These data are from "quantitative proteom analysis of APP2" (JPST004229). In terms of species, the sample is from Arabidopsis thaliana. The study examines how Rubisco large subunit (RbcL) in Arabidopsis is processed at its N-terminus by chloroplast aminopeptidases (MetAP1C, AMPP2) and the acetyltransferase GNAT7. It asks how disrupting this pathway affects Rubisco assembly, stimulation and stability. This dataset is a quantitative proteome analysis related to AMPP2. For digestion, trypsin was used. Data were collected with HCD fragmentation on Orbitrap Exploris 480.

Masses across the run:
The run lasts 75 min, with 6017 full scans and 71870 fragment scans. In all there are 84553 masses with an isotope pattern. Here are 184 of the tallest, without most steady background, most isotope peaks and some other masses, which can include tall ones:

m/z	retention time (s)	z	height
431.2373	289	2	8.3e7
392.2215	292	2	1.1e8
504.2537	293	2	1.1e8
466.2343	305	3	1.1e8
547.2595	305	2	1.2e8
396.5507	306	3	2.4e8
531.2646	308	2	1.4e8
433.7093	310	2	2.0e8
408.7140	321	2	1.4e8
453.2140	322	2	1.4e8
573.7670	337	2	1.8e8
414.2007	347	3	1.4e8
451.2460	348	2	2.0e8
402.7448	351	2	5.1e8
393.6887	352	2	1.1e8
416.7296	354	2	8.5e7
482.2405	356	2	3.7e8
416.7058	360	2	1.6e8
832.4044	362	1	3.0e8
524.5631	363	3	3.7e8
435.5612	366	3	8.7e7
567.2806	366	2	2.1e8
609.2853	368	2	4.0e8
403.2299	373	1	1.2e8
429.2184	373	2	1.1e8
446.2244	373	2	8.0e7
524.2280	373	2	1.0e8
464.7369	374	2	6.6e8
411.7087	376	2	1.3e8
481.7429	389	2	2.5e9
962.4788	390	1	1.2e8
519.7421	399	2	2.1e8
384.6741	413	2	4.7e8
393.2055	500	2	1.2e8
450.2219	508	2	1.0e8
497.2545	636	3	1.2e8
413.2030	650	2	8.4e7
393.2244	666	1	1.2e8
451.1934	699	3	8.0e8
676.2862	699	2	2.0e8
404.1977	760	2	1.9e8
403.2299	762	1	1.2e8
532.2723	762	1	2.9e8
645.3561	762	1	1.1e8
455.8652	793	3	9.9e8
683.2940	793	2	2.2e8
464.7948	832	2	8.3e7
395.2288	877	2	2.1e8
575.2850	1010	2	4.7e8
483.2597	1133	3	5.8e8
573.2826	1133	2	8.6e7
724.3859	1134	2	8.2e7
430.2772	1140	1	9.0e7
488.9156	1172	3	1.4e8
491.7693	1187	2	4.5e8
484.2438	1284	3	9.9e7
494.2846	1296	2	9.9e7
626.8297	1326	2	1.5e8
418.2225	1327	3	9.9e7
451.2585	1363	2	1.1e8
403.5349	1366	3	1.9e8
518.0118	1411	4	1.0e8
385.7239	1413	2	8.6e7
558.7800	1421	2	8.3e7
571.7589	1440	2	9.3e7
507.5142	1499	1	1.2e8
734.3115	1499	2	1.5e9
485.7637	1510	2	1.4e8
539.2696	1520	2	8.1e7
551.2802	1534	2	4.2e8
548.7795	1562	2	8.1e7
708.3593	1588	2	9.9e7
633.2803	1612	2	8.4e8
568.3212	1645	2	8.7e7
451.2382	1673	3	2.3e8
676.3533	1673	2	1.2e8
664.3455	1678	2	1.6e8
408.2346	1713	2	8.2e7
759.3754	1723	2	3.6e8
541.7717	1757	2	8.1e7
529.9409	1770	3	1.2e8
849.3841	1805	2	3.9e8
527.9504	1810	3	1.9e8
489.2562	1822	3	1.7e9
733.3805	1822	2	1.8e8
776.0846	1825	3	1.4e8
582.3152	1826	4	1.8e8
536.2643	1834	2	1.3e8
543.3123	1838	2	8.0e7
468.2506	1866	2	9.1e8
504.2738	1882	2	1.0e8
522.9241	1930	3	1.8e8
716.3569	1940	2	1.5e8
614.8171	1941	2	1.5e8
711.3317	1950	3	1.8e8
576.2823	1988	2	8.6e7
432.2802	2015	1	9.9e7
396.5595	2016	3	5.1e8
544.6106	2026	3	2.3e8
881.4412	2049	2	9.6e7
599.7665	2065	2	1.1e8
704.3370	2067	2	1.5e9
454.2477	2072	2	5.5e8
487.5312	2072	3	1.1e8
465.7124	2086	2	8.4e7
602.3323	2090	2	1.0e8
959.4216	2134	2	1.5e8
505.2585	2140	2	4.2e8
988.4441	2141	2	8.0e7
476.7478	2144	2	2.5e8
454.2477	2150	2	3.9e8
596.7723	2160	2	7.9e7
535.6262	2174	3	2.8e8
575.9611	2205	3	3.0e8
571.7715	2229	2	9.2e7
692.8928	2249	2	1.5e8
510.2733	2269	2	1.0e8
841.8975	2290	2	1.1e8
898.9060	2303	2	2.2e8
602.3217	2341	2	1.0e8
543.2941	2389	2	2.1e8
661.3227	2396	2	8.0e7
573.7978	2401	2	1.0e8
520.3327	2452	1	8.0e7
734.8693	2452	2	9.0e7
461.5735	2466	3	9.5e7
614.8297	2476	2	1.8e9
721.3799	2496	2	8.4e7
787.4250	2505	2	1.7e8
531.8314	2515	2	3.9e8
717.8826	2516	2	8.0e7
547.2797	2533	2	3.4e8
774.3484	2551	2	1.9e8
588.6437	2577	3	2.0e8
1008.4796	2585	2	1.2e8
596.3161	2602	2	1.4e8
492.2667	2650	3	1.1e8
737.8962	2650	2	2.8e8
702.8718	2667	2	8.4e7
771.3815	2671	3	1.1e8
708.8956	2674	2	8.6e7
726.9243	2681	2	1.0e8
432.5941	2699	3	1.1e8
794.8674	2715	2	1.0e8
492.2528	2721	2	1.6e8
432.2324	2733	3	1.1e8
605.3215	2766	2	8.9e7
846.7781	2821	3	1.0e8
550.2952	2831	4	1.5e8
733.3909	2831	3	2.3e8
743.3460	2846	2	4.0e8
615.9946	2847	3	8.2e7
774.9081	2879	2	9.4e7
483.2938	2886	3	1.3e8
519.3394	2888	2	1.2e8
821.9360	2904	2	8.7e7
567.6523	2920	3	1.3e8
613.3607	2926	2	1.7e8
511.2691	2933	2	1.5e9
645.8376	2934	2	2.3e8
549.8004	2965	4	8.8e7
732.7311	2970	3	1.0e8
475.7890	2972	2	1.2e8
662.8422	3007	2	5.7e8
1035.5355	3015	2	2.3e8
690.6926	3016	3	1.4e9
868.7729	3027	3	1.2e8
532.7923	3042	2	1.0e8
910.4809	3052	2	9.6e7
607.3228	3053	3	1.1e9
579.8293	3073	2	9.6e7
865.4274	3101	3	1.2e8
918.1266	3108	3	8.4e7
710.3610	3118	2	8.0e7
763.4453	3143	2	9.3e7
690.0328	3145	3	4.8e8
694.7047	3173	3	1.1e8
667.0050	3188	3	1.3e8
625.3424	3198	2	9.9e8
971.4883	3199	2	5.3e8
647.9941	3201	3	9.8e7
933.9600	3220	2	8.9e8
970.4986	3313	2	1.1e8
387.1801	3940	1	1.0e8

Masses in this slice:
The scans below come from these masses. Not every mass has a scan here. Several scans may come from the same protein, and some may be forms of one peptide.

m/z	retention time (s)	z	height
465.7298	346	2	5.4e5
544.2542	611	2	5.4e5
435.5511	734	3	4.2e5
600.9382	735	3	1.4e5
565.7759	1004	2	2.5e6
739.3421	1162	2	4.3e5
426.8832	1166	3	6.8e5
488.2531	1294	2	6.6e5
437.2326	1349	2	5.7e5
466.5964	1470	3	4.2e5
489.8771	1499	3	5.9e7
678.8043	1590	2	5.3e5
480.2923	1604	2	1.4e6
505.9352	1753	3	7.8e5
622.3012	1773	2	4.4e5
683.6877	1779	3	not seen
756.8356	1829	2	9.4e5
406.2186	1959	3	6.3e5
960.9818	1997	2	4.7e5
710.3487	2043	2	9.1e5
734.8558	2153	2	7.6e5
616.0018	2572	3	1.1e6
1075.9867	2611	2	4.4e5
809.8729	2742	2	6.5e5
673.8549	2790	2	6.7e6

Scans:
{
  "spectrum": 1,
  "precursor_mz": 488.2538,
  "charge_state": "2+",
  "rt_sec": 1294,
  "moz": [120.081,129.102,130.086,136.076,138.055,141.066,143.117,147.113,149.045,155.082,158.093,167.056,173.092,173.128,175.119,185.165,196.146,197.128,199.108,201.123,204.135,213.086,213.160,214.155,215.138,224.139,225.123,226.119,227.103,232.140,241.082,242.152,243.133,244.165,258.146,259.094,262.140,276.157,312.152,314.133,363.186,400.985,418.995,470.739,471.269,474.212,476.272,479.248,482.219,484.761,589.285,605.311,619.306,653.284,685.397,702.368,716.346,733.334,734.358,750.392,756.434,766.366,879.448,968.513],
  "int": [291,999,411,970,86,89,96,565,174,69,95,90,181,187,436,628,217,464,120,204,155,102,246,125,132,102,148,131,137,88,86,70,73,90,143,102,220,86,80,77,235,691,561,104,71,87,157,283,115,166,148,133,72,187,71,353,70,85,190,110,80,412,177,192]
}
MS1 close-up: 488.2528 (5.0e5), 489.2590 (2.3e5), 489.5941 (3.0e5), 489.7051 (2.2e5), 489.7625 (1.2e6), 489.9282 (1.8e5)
Ranked matches: {"QLEELTDK": "99%"}
Protein: Novel plant SNARE 11 (NPSN11, Q944A9) (or a close relative)
Peak assignments: y1-H2O+ = 129.10, y1-NH3+ = 130.09, y1+ = 147.11, a2+ = 214.16, b2-H2O+ = 224.14, b2-NH3+ = 225.12, b2+ = 242.15, y2+ = 262.14, y3+ = 363.19, y4+ = 476.27, precursor-H2O++ = 479.25, y5+ = 605.31, y6-H2O+ = 716.35, y6+ = 734.36

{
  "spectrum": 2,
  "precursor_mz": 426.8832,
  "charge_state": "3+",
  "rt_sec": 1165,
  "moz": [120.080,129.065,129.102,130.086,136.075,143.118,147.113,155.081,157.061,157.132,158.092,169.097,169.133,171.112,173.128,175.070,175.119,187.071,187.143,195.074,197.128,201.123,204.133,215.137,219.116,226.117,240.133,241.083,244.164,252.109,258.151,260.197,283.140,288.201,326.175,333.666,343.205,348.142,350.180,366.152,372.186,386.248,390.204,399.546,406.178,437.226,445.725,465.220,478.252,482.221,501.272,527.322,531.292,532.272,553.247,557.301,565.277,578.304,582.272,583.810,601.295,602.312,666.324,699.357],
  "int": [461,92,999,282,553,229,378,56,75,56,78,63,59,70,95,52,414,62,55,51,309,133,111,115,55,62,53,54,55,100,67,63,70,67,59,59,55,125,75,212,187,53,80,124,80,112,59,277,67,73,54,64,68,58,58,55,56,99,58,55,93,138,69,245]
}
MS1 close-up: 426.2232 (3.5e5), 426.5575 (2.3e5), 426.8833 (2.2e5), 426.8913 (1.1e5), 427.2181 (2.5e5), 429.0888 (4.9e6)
Ranked matches: {"QLEELTDKM[Oxidation]R": "90%"}
Protein: Novel plant SNARE 11 (NPSN11, Q944A9) (or a close relative)
Peak assignments: y1-NH3+ = 158.09, y1+ = 175.12, y4++ = 283.14, y5++ = 333.67, y3-CH4SO+ = 386.25, y6++ = 390.20, y7-H2O++ = 445.73, b4-H2O+ = 482.22, y4+ = 565.28, y5+ = 666.32

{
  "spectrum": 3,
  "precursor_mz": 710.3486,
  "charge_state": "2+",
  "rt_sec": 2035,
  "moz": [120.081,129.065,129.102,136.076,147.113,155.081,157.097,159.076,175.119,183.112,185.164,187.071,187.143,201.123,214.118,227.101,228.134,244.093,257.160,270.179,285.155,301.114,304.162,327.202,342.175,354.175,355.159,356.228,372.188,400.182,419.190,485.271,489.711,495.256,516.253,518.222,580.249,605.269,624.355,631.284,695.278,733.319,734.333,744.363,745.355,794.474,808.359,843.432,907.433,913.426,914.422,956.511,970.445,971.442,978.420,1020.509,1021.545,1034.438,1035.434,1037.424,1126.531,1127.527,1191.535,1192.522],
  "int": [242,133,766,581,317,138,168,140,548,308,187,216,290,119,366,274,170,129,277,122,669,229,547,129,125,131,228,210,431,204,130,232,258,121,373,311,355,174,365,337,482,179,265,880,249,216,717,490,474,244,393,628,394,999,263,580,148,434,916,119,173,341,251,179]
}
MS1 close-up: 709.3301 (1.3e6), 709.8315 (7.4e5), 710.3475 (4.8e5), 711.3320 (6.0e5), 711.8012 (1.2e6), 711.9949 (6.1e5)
Ranked matches: {"GEGGVLVIDGGGSM[Oxidation]R": "99%"}
Protein: Putative 4-hydroxy-4-methyl-2-oxoglutarate aldolase 3 (At5g56260, Q9FH13)
Peak assignments: a2+ = 159.08, y1+ = 175.12, b2+ = 187.07, b3+ = 244.09, b4+ = 301.11, a5+ = 372.19, b5+ = 400.18, b6-H2O+ = 495.26, y6-CH4SO+ = 516.25, y6+ = 580.25, y7+ = 695.28, y8-CH4SO+ = 744.36, y8+ = 808.36, y9-CH4SO+ = 843.43, y9+ = 907.43, y10-CH4SO+ = 956.51, y10+ = 1020.51
Likely also present: GAVGVGPM[Oxidation]QWDER (2+), giving b2+ = 129.07, b3+ = 228.13, b4+ = 285.16, y2+ = 304.16, y3+ = 419.19, y4+ = 605.27, y8+ = 1034.44

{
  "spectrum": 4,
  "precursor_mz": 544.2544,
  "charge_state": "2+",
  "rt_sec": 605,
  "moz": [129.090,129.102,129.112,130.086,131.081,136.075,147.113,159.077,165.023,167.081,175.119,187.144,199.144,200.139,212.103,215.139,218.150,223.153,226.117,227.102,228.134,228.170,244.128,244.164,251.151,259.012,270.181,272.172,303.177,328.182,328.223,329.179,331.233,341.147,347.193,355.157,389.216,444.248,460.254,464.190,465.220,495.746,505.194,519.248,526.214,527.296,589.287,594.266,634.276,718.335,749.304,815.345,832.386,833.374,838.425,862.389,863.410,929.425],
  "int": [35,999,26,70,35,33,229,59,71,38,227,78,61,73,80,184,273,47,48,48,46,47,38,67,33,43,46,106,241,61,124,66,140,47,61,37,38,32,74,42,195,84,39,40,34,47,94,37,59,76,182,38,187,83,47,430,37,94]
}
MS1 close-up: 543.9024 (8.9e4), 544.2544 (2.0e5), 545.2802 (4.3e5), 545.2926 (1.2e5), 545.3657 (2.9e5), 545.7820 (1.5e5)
Ranked matches: {"ASPNEEAVDR": "99%"}
Protein: Flavonol 3-O-glucosyltransferase UGT71C4 (UGT71C4, Q9LML6)
Peak assignments: Imm-R = 129.11, a2+ = 131.08, b2+ = 159.08, y1+ = 175.12, a3+ = 228.13, y3+ = 389.22, y4+ = 460.25, y8++ = 465.22, y5+ = 589.29, y6+ = 718.34, y7-NH3+ = 815.35, y7+ = 832.39, y8+ = 929.43

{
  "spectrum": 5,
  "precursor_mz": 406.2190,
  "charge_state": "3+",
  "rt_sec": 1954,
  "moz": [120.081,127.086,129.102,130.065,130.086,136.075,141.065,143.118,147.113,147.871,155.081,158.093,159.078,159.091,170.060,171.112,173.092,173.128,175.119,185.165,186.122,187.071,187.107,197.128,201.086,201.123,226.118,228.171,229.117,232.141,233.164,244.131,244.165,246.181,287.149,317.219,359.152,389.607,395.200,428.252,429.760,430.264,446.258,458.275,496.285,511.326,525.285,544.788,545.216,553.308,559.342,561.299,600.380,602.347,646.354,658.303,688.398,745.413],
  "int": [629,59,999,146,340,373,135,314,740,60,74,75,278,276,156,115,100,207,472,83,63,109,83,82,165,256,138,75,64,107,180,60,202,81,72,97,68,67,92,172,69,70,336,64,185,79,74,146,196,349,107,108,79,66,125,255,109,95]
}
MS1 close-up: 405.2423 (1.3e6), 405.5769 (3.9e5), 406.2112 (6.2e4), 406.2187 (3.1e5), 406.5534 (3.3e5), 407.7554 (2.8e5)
Ranked matches: {"DADKDIIEAVK": "99%"}
Protein: Isoleucine--tRNA ligase, cytoplasmic (At4g10320, F4JLM5)
Peak assignments: y1-H2O+ = 129.10, y1-NH3+ = 130.09, y1+ = 147.11, a2+ = 159.08, b2+ = 187.07, y2-H2O+ = 228.17, y2+ = 246.18, y3+ = 317.22, int(DKD) = 359.15, y4-H2O+ = 428.25, y4+ = 446.26, y8++ = 458.28, b5+ = 545.22, y5+ = 559.34, b6+ = 658.30

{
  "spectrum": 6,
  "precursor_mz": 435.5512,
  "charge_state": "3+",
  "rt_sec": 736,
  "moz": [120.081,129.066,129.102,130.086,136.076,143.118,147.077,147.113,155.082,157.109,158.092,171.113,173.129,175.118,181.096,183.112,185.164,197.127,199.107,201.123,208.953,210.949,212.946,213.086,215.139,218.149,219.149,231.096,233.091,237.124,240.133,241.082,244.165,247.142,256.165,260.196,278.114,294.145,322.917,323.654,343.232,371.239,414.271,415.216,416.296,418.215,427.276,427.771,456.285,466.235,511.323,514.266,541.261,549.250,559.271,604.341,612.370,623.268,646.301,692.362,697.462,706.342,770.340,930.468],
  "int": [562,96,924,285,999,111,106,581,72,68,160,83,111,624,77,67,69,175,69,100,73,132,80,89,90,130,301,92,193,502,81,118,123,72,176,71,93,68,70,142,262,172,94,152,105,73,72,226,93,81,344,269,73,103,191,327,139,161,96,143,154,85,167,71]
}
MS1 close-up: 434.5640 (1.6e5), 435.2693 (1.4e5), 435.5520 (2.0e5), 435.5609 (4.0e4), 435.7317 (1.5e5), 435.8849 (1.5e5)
Ranked matches: {"YNPTHYREPK": "95%"}
Protein: Phosphoethanolamine N-methyltransferase 3 (NMT3, Q9C6B9)
Peak assignments: y1-H2O+ = 129.10, y1-NH3+ = 130.09, Imm-Y = 136.08, y1+ = 147.11, y2+ = 244.17, b2+ = 278.11, y6++ = 415.22, y8++ = 514.27, y5+ = 692.36, y7+ = 930.47
Likely also present: EETPAPVK (2+), giving y3+ = 343.23, y4+ = 414.27, y5+ = 511.32, y6+ = 612.37

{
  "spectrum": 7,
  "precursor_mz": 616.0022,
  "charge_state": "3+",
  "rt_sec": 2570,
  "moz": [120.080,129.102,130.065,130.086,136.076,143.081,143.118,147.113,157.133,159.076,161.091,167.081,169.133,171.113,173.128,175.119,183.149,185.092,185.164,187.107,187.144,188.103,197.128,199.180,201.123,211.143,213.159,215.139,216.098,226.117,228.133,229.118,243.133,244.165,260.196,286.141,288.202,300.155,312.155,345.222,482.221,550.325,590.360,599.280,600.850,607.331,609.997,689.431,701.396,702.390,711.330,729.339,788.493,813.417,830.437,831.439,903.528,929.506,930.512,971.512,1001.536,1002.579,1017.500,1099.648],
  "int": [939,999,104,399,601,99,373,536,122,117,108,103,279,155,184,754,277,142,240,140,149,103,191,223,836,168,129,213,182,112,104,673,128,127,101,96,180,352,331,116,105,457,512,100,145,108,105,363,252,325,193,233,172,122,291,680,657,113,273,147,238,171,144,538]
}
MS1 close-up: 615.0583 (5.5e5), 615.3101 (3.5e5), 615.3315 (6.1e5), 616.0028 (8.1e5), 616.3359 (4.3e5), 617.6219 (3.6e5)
Ranked matches: {"QSVETTTPVDVVSSLKR": "99%"}
Protein: Zeaxanthin epoxidase, chloroplastic (ZEP, Q9FGC7)
Peak assignments: y1+ = 175.12, a2+ = 188.10, b2+ = 216.10, int(TTP) = 300.16, int(PVD) = 312.16, y6++ = 345.22, y10++ = 550.33, y5+ = 590.36, y11++ = 600.85, precursor-H2O+++ = 610.00, y6+ = 689.43, b7-H2O+ = 729.34, y7+ = 788.49, y8+ = 903.53, y9+ = 1002.58, y10+ = 1099.65

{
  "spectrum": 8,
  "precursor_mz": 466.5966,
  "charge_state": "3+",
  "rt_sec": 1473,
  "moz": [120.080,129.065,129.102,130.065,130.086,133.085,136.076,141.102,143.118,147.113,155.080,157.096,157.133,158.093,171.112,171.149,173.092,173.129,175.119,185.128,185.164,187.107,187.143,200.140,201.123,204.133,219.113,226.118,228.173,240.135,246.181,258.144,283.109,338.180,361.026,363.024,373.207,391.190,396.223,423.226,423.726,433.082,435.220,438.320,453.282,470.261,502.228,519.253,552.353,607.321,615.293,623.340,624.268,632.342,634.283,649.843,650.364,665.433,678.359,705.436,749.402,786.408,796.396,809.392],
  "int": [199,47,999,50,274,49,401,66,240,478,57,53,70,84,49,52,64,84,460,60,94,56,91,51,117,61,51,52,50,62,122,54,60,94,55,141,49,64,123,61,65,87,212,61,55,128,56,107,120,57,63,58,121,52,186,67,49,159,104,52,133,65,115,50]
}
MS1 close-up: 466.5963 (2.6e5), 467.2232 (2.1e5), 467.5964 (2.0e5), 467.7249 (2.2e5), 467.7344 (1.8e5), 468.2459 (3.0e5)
Ranked matches: {"KPQVVLVDQSER": "99%"}
Protein: Alternative NAD(P)H-ubiquinone oxidoreductase C1, chloroplastic/mitochondrial (NDC1, Q8GXR9)
Peak assignments: y1-NH3+ = 158.09, y1+ = 175.12, y3+ = 391.19, y7++ = 423.73, b4+ = 453.28, y4-NH3+ = 502.23, y4+ = 519.25, b5+ = 552.35, y5+ = 634.28, b6+ = 665.43

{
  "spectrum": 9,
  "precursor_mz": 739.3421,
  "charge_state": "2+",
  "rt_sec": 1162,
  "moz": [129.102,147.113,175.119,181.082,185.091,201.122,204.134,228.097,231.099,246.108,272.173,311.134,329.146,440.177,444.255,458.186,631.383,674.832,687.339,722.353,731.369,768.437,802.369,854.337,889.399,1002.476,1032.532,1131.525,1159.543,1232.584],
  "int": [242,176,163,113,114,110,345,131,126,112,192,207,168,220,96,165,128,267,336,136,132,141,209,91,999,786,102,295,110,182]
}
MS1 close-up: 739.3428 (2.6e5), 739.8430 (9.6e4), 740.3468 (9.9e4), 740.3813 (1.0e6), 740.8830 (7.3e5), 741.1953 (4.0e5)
Ranked matches: {"SGTTEISDNETAPR": "99%"}
Protein: Alternative NAD(P)H-ubiquinone oxidoreductase C1, chloroplastic/mitochondrial (NDC1, Q8GXR9)
Peak assignments: y1+ = 175.12, int(IS) = 201.12, b3-H2O+ = 228.10, int(TE) = 231.10, b3+ = 246.11, y2+ = 272.17, b4-H2O+ = 329.15, y4+ = 444.26, b5-H2O+ = 458.19, y6+ = 687.34, y7+ = 802.37, y8+ = 889.40, y9+ = 1002.48, y10+ = 1131.53, y11+ = 1232.58

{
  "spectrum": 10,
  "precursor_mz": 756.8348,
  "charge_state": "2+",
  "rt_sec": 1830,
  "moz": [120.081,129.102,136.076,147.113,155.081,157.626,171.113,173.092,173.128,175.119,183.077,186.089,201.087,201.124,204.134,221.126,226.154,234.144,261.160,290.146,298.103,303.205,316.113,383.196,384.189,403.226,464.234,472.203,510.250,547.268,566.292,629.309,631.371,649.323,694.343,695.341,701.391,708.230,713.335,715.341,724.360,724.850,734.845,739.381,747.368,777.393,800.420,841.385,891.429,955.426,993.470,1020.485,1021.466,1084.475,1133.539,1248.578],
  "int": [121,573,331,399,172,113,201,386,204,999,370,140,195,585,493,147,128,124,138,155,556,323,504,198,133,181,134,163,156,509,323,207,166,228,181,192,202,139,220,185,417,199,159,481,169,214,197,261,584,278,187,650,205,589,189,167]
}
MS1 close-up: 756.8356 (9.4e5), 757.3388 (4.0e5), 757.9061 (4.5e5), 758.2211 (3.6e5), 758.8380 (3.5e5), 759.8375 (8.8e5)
Ranked matches: {"EADIENQM[Oxidation]YLDR": "99%"}
Protein: hypothetical protein (AN1_LOCUS7394, A0A654ERL1)
Peak assignments: Imm-Y = 136.08, a2+ = 173.09, y1+ = 175.12, b2-H2O+ = 183.08, b2+ = 201.09, y2+ = 290.15, b3-H2O+ = 298.10, b3+ = 316.11, y3+ = 403.23, int(DIEN) = 472.20, y4+ = 566.29, y5+ = 713.34, y6+ = 841.39, y7-CH4SO+ = 891.43, y7+ = 955.43, y8+ = 1084.48, y10-CH4SO+ = 1248.58

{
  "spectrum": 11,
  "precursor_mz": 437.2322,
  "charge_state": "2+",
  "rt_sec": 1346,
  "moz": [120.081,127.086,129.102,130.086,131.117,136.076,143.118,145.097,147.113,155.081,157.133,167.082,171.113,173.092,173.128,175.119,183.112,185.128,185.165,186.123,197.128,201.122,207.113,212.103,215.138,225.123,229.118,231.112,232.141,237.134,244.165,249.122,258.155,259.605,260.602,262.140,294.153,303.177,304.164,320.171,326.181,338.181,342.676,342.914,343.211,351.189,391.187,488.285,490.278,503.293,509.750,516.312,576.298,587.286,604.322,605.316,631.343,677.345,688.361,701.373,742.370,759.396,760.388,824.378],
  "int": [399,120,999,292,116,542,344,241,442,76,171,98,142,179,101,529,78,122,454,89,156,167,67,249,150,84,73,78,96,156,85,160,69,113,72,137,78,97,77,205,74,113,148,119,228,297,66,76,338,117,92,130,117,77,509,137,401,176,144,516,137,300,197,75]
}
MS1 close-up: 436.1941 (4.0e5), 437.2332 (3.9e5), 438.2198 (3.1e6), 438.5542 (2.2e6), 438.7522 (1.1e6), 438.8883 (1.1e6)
Ranked matches: {"ATPNFPAR": "99%"}
Protein: Zeaxanthin epoxidase, chloroplastic (ZEP, Q9FGC7)
Peak assignments: Imm-F = 120.08, a2+ = 145.10, b2-H2O+ = 155.08, b2+ = 173.09, y1+ = 175.12, y4-NH3++ = 237.13, y5-NH3++ = 294.15, y3-NH3+ = 326.18, y6-NH3++ = 342.68, y3+ = 343.21, y6++ = 351.19, y4+ = 490.28, y5-NH3+ = 587.29, y5+ = 604.32, y6+ = 701.37

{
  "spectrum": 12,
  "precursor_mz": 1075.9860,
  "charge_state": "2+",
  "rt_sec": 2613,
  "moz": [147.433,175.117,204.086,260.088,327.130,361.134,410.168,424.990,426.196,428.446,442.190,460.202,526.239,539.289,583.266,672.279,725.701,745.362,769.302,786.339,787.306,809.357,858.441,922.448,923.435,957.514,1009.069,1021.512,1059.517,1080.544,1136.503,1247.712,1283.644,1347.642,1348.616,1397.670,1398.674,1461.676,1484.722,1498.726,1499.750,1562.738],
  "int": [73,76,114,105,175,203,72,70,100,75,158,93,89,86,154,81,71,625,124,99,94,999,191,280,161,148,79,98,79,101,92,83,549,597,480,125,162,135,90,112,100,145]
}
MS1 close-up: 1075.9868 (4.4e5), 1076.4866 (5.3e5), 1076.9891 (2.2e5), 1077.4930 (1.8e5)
Ranked matches: {"TSGDVETNPNDVLPEGFM[Oxidation]GR": "99%"}
Protein: Flavonol 3-O-glucosyltransferase UGT71C4 (UGT71C4, Q9LML6)
Peak assignments: y1+ = 175.12, int(SGD) = 260.09, int(PND) = 327.13, b4+ = 361.13, int(PNDV) = 426.20, b5-H2O+ = 442.19, b5+ = 460.20, y4+ = 526.24, y5+ = 583.27, b7-H2O+ = 672.28, y7-CH4SO+ = 745.36, b8-H2O+ = 786.34, b8-NH3+ = 787.31, y7+ = 809.36, y8-CH4SO+ = 858.44, y8+ = 922.45, y9-CH4SO+ = 957.51, y9+ = 1021.51, y12-CH4SO+ = 1283.64, y12+ = 1347.64, y13-CH4SO+ = 1397.67, y13-CH4SO+ M+1 = 1398.67, y13+ = 1461.68, y14-CH4SO+ = 1498.73, y14+ = 1562.74

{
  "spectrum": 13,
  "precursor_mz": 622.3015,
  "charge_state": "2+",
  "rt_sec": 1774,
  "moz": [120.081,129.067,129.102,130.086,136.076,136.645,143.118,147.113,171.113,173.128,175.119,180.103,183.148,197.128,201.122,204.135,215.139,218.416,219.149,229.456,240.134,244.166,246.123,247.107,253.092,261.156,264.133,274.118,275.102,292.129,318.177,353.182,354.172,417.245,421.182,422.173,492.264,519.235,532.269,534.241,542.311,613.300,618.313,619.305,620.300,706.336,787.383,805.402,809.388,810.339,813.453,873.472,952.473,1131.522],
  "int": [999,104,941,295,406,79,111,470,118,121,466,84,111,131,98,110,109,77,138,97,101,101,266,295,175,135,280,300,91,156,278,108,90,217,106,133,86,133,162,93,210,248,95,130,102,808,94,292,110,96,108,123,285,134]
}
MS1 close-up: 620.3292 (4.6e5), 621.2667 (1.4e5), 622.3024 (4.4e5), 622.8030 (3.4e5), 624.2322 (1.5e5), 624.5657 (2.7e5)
Ranked matches: {"QYFVSSDVGGGK": "99%"}
Protein: Zeaxanthin epoxidase, chloroplastic (ZEP, Q9FGC7)
Peak assignments: Imm-F = 120.08, y1-H2O+ = 129.10, y1-NH3+ = 130.09, Imm-Y = 136.08, y1+ = 147.11, y2+ = 204.14, y3+ = 261.16, a2+ = 264.13, b2-H2O+ = 274.12, b2-NH3+ = 275.10, b2+ = 292.13, y4+ = 318.18, y5+ = 417.25, b3-H2O+ = 421.18, b3-NH3+ = 422.17, y6+ = 532.27, precursor-H2O++ = 613.30, y7+ = 619.31, y8+ = 706.34, y9+ = 805.40, b7-NH3+ = 810.34, y10+ = 952.47

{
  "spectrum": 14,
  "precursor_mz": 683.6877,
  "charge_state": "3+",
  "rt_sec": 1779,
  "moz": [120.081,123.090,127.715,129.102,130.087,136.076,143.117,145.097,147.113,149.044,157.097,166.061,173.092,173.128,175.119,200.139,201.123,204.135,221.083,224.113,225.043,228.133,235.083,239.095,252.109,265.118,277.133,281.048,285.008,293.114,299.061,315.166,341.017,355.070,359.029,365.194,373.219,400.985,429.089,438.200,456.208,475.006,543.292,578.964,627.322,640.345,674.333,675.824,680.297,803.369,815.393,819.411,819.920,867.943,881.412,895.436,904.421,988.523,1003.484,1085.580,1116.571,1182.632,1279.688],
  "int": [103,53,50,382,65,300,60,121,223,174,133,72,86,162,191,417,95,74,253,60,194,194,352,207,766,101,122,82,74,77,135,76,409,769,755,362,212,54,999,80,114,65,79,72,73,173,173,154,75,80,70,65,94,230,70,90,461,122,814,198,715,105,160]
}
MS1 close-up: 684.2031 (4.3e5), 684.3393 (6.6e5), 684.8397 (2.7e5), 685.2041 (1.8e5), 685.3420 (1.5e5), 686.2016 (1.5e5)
Ranked matches: {"NISPPSSSPPPPSAEEVTKK": "90%"}
Protein: hypothetical protein (AT9943_LOCUS7823, A0A7G2EE86)
Peak assignments: y1-H2O+ = 129.10, y1-NH3+ = 130.09, y1+ = 147.11, a2+ = 200.14, b2+ = 228.13, b3+ = 315.17, y10++ = 543.29, y17+++ = 578.96, y12++ = 640.35, y16++ = 819.41, y16++ M+1 = 819.92, y17++ = 867.94, y9+ = 988.52, y10+ = 1085.58, y11+ = 1182.63, y12+ = 1279.69

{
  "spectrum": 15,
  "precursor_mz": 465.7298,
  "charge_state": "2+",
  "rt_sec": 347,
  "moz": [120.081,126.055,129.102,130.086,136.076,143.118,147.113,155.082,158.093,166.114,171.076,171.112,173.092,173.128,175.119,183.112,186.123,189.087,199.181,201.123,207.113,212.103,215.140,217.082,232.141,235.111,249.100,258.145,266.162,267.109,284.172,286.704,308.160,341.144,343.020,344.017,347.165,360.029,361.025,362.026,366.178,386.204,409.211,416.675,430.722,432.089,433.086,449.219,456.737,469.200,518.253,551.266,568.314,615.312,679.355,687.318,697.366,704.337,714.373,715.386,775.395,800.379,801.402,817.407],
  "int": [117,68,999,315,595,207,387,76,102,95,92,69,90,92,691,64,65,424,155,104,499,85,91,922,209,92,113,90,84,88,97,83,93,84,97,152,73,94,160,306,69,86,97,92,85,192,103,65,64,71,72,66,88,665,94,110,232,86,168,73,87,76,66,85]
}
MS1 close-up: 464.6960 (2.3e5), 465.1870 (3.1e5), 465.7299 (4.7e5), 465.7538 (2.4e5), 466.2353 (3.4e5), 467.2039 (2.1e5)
Ranked matches: {"SEVPNEQK": "95%"}
Protein: E3 ubiquitin-protein ligase UPL2 (UPL2, Q8H0T4)
Peak assignments: y1-H2O+ = 129.10, y1-NH3+ = 130.09, y1+ = 147.11, a2+ = 189.09, b2+ = 217.08, y2-NH3+ = 258.15, y5++ = 308.16, int(PNE) = 341.14, y3-H2O+ = 386.20, y4+ = 518.25, y5+ = 615.31, y6+ = 714.37

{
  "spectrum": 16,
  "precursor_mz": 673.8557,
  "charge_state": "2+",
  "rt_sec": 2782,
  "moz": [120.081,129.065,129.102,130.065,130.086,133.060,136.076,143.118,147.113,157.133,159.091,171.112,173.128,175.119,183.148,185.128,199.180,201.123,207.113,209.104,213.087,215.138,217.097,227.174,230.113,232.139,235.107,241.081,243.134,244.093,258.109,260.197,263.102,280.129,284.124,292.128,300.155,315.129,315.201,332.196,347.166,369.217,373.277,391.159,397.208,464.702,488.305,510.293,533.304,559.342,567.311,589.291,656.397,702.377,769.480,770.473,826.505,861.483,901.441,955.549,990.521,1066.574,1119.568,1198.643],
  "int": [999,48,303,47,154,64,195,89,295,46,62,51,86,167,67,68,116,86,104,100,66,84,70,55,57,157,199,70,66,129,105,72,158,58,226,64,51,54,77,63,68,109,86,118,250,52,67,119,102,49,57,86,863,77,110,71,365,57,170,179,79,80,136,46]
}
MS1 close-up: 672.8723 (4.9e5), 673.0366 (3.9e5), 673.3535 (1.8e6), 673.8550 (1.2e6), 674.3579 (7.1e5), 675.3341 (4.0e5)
Ranked matches: none found

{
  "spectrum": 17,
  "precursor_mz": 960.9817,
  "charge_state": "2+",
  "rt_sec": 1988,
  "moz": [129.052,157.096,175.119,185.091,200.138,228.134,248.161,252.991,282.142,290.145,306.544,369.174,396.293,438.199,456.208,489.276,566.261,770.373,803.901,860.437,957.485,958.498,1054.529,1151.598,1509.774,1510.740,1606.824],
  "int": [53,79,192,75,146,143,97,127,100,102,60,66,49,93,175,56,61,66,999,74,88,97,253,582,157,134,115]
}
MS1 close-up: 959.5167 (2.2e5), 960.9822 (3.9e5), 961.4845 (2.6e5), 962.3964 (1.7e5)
Against scan 14, the neutral mass is about 128.09 Da lighter. Recurring here: that scan's b2+. Moved by the same mass, divided by the ion's charge: that scan's y9+ to 860.44 (y8+ here), y10+ to 957.49 (y9+ here), y11+ to 1054.53 (y10+ here), y12+ to 1151.60 (y11+ here), y17++ to 803.90 (y16++ here).
Ranked matches: {"NISPPSSSPPPPSAEEVTK": "90%"}
Protein: hypothetical protein (AT9943_LOCUS7823, A0A7G2EE86)
Peak assignments: int(SP-CO) = 157.10, int(SP) = 185.09, a2+ = 200.14, b2+ = 228.13, y2+ = 248.16, int(SPPS) = 369.17, int(PPSSS) = 456.21, b8+ = 770.37, y16++ = 803.90, y8+ = 860.44, y9+ = 957.49, y10+ = 1054.53, y11+ = 1151.60, y16+ = 1606.82

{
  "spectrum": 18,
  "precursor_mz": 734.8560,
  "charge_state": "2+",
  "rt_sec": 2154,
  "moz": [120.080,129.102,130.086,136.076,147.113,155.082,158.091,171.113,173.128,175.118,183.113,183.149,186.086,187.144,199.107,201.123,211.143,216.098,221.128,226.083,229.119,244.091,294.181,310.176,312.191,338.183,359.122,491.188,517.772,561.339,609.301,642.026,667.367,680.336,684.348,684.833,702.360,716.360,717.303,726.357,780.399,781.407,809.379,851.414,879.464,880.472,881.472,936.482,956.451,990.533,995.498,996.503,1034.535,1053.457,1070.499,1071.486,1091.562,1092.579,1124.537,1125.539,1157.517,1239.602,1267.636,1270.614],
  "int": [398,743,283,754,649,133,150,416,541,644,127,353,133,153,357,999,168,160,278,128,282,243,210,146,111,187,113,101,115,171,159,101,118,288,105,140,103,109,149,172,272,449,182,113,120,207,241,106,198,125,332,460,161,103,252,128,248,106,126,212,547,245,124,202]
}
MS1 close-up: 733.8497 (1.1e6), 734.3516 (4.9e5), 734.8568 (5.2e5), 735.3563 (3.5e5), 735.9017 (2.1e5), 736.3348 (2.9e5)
Ranked matches: {"TPLSNFEAGQNYK": "99%"}
Protein: Isoleucine--tRNA ligase, cytoplasmic (At4g10320, F4JLM5)
Peak assignments: Imm-F = 120.08, y1-H2O+ = 129.10, y1-NH3+ = 130.09, Imm-Y = 136.08, y1+ = 147.11, a2+ = 171.11, b2+ = 199.11, b3-H2O+ = 294.18, y2+ = 310.18, b3+ = 312.19, y5+ = 609.30, y6+ = 680.34, precursor-NH3++ = 726.36, y7+ = 809.38, y8+ = 956.45, y9-NH3+ = 1053.46, y9+ = 1070.50, y10+ = 1157.52, y11+ = 1270.61

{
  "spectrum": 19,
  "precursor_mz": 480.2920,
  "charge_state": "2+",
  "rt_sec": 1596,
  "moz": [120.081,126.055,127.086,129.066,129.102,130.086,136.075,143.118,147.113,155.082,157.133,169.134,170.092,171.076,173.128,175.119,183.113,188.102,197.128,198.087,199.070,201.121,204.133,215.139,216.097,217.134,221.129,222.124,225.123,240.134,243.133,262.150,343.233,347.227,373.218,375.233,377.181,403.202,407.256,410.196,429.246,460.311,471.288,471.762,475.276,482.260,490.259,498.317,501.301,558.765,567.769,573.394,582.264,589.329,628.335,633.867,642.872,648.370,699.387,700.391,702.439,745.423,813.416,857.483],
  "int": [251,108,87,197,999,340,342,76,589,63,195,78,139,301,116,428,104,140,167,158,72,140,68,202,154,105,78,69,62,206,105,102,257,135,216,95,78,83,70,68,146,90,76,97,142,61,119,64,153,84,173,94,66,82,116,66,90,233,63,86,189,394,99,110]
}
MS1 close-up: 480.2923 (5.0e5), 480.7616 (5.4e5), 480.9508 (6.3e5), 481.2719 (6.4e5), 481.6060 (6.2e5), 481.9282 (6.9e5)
Ranked matches: {"EKELISLK": "99%"}
Protein: Large ribosomal subunit protein uL30y (RPL7B, P60040)
Peak assignments: y1-H2O+ = 129.10, y1-NH3+ = 130.09, y1+ = 147.11, b2-H2O+ = 240.13, y3+ = 347.23, y7-NH3++ = 407.26, y4+ = 460.31, precursor-H2O++ = 471.29, b4-H2O+ = 482.26, y5+ = 573.39, b6+ = 700.39, y6+ = 702.44

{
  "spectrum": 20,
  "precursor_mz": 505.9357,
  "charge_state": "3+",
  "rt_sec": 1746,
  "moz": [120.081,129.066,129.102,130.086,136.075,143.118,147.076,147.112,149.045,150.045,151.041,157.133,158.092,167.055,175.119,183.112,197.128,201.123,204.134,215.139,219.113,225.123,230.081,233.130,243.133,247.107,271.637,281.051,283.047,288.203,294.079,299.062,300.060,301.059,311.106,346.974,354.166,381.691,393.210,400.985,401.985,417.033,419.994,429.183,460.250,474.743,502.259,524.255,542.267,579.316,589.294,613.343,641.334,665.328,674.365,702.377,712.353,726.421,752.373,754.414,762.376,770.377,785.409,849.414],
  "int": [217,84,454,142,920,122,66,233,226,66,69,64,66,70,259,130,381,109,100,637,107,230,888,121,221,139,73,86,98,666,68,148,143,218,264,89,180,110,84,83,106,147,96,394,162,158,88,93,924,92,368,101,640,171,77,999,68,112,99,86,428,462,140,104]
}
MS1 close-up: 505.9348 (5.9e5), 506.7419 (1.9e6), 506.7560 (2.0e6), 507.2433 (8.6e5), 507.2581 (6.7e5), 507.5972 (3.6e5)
Ranked matches: {"RPSNSVLPYETPR": "99%"}
Protein: Calcium-dependent protein kinase 4 (CPK4, Q38869)
Peak assignments: Imm-Y = 136.08, y1-NH3+ = 158.09, y1+ = 175.12, b4-H2O++ = 219.11, b5++ = 271.64, y6++ = 381.69, y4+ = 502.26, b5-H2O+ = 524.26, b5+ = 542.27, a6+ = 613.34, b6+ = 641.33, y5+ = 665.33, a7+ = 726.42, b7+ = 754.41, y6+ = 762.38
Likely also present: YM[Oxidation]IEGDLR (2+), giving y2+ = 288.20, b2+ = 311.11, y4+ = 460.25, y5+ = 589.29, y6+ = 702.38, y7+ = 849.41

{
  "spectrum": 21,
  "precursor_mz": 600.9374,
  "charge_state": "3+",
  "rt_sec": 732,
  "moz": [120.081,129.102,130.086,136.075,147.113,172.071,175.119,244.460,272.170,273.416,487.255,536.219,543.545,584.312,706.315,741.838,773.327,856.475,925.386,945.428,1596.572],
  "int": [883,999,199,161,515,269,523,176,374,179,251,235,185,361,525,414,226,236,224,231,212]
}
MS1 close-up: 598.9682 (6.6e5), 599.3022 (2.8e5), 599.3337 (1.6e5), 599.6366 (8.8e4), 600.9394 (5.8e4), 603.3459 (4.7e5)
Ranked matches: {"NGFASQNHGGTENPSQR": "90%"}
Protein: La-related protein 1C (LARP1C, Q94K80)
Peak assignments: Imm-F = 120.08, b2+ = 172.07, y1+ = 175.12, y4+ = 487.26, b14++ = 706.32, y14++ = 741.84, y9+ = 945.43

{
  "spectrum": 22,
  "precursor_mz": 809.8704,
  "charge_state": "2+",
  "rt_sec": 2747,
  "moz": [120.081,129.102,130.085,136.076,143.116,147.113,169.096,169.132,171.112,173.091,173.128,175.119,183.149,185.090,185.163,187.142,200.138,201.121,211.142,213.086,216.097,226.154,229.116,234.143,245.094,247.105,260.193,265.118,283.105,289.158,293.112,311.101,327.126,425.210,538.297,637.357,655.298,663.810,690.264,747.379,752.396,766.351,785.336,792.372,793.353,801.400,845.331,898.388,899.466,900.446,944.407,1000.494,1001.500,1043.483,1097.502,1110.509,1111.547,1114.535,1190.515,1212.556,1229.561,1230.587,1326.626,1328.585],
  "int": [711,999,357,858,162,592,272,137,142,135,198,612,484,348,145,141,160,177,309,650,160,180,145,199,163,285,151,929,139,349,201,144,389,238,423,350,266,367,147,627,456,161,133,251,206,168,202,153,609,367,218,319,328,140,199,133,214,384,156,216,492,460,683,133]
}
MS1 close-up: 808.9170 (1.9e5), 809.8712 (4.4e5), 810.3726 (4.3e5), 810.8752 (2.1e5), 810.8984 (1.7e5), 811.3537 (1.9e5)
Ranked matches: {"EYPDNTFDVIYSR": "99%"}
Protein: Phosphoethanolamine N-methyltransferase 3 (NMT3, Q9C6B9)
Peak assignments: Imm-F = 120.08, Imm-Y = 136.08, y1+ = 175.12, int(PD-CO) = 185.09, int(PD) = 213.09, int(NT) = 216.10, a2+ = 265.12, b2+ = 293.11, int(PDN) = 327.13, y3+ = 425.21, y4+ = 538.30, y5+ = 637.36, y11-NH3++ = 655.30, y11++ = 663.81, int(PDNTFD) = 690.26, y6+ = 752.40, y7+ = 899.47, y8+ = 1000.49, y8+ M+1 = 1001.50, y9-NH3+ = 1097.50, y9+ = 1114.54, y10-NH3+ = 1212.56, y10+ = 1229.56, y11+ = 1326.63

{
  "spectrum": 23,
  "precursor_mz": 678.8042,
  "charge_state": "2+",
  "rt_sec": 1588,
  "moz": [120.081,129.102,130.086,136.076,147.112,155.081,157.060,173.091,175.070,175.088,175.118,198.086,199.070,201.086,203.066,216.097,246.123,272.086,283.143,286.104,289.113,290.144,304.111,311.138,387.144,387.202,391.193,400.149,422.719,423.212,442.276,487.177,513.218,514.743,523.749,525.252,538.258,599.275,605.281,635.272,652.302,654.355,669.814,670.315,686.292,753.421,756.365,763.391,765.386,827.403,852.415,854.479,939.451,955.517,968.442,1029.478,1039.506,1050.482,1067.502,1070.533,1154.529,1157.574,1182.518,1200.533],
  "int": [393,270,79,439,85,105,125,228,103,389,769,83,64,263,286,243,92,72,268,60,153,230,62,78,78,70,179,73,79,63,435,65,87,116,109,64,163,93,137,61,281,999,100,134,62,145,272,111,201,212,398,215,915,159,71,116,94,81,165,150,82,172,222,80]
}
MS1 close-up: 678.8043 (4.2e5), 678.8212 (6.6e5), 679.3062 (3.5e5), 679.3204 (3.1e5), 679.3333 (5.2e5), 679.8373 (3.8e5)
Ranked matches: {"SDSQSSLNFSER": "99%"}
Protein: Plant intracellular Ras-group-related LRR protein 4 (PIRL4, Q9SVW8)
Peak assignments: Imm-F = 120.08, a2+ = 175.07, y1+ = 175.12, b2+ = 203.07, b3-H2O+ = 272.09, y3+ = 391.19, b4-H2O+ = 400.15, b5-H2O+ = 487.18, y9-H2O++ = 525.25, y4+ = 538.26, y5-NH3+ = 635.27, y5+ = 652.30, y6+ = 765.39, y7+ = 852.42, y8+ = 939.45, y9-NH3+ = 1050.48, y9+ = 1067.50, y10+ = 1154.53
Likely also present: AESDTTVPDAPVR (2+), giving b2+ = 201.09, y4+ = 442.28, y6+ = 654.36, y7+ = 753.42, y9+ = 955.52, y11+ = 1157.57

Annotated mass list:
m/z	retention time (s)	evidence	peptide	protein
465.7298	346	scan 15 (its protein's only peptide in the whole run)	SEVPNEQK	UPL2 (rests on one peptide)
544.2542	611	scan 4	ASPNEEAVDR	UGT71C4
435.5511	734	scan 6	YNPTHYREPK	NMT3
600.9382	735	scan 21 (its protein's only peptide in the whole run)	NGFASQNHGGTENPSQR	LARP1C (rests on one peptide)
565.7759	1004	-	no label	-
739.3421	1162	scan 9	SGTTEISDNETAPR	NDC1
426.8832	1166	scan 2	QLEELTDKM[Oxidation]R	NPSN11 (or a close relative)
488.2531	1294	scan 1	QLEELTDK	NPSN11 (or a close relative)
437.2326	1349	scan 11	ATPNFPAR	ZEP
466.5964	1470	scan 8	KPQVVLVDQSER	NDC1
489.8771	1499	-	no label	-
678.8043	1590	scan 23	SDSQSSLNFSER	PIRL4
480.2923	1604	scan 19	EKELISLK	RPL7B
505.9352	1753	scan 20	RPSNSVLPYETPR	CPK4
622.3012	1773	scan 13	QYFVSSDVGGGK	ZEP
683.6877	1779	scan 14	NISPPSSSPPPPSAEEVTKK	hypothetical protein (A0A7G2EE86)
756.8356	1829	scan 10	EADIENQM[Oxidation]YLDR	hypothetical protein (A0A654ERL1)
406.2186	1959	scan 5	DADKDIIEAVK	At4g10320
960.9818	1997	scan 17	NISPPSSSPPPPSAEEVTK	hypothetical protein (A0A7G2EE86)
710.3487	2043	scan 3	GEGGVLVIDGGGSM[Oxidation]R	At5g56260
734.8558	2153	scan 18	TPLSNFEAGQNYK	At4g10320
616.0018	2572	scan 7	QSVETTTPVDVVSSLKR	ZEP
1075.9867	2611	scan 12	TSGDVETNPNDVLPEGFM[Oxidation]GR	UGT71C4
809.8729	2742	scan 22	EYPDNTFDVIYSR	NMT3
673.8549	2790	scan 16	no label	-

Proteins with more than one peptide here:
- Scans 1 and 2: 2 peptides of Novel plant SNARE 11 (NPSN11, Q944A9). These scans cover residues 44-53 of its 265 residues. Each could also come from a close relative.
- Scans 4 and 12: 2 peptides of Flavonol 3-O-glucosyltransferase UGT71C4 (UGT71C4, Q9LML6). These scans cover residues 260-269 and 320-339 of its 479 residues.
- Scans 5 and 18: 2 peptides of Isoleucine--tRNA ligase, cytoplasmic (At4g10320, F4JLM5). These scans cover residues 188-200 and 402-412 of its 1190 residues.
- Scans 6 and 22: 2 peptides of Phosphoethanolamine N-methyltransferase 3 (NMT3, Q9C6B9). These scans cover residues 170-179 and 342-354 of its 490 residues.
- Scans 7, 11 and 13: 3 peptides of Zeaxanthin epoxidase, chloroplastic (ZEP, Q9FGC7). These scans cover residues 291-302, 406-422 and 617-624 of its 667 residues.
- Scans 8 and 9: 2 peptides of Alternative NAD(P)H-ubiquinone oxidoreductase C1, chloroplastic/mitochondrial (NDC1, Q8GXR9). These scans cover residues 58-71 and 109-120 of its 519 residues.
- Scans 14 and 17: 2 peptides of hypothetical protein (AT9943_LOCUS7823, A0A7G2EE86). These scans cover residues 51-70 of its 891 residues.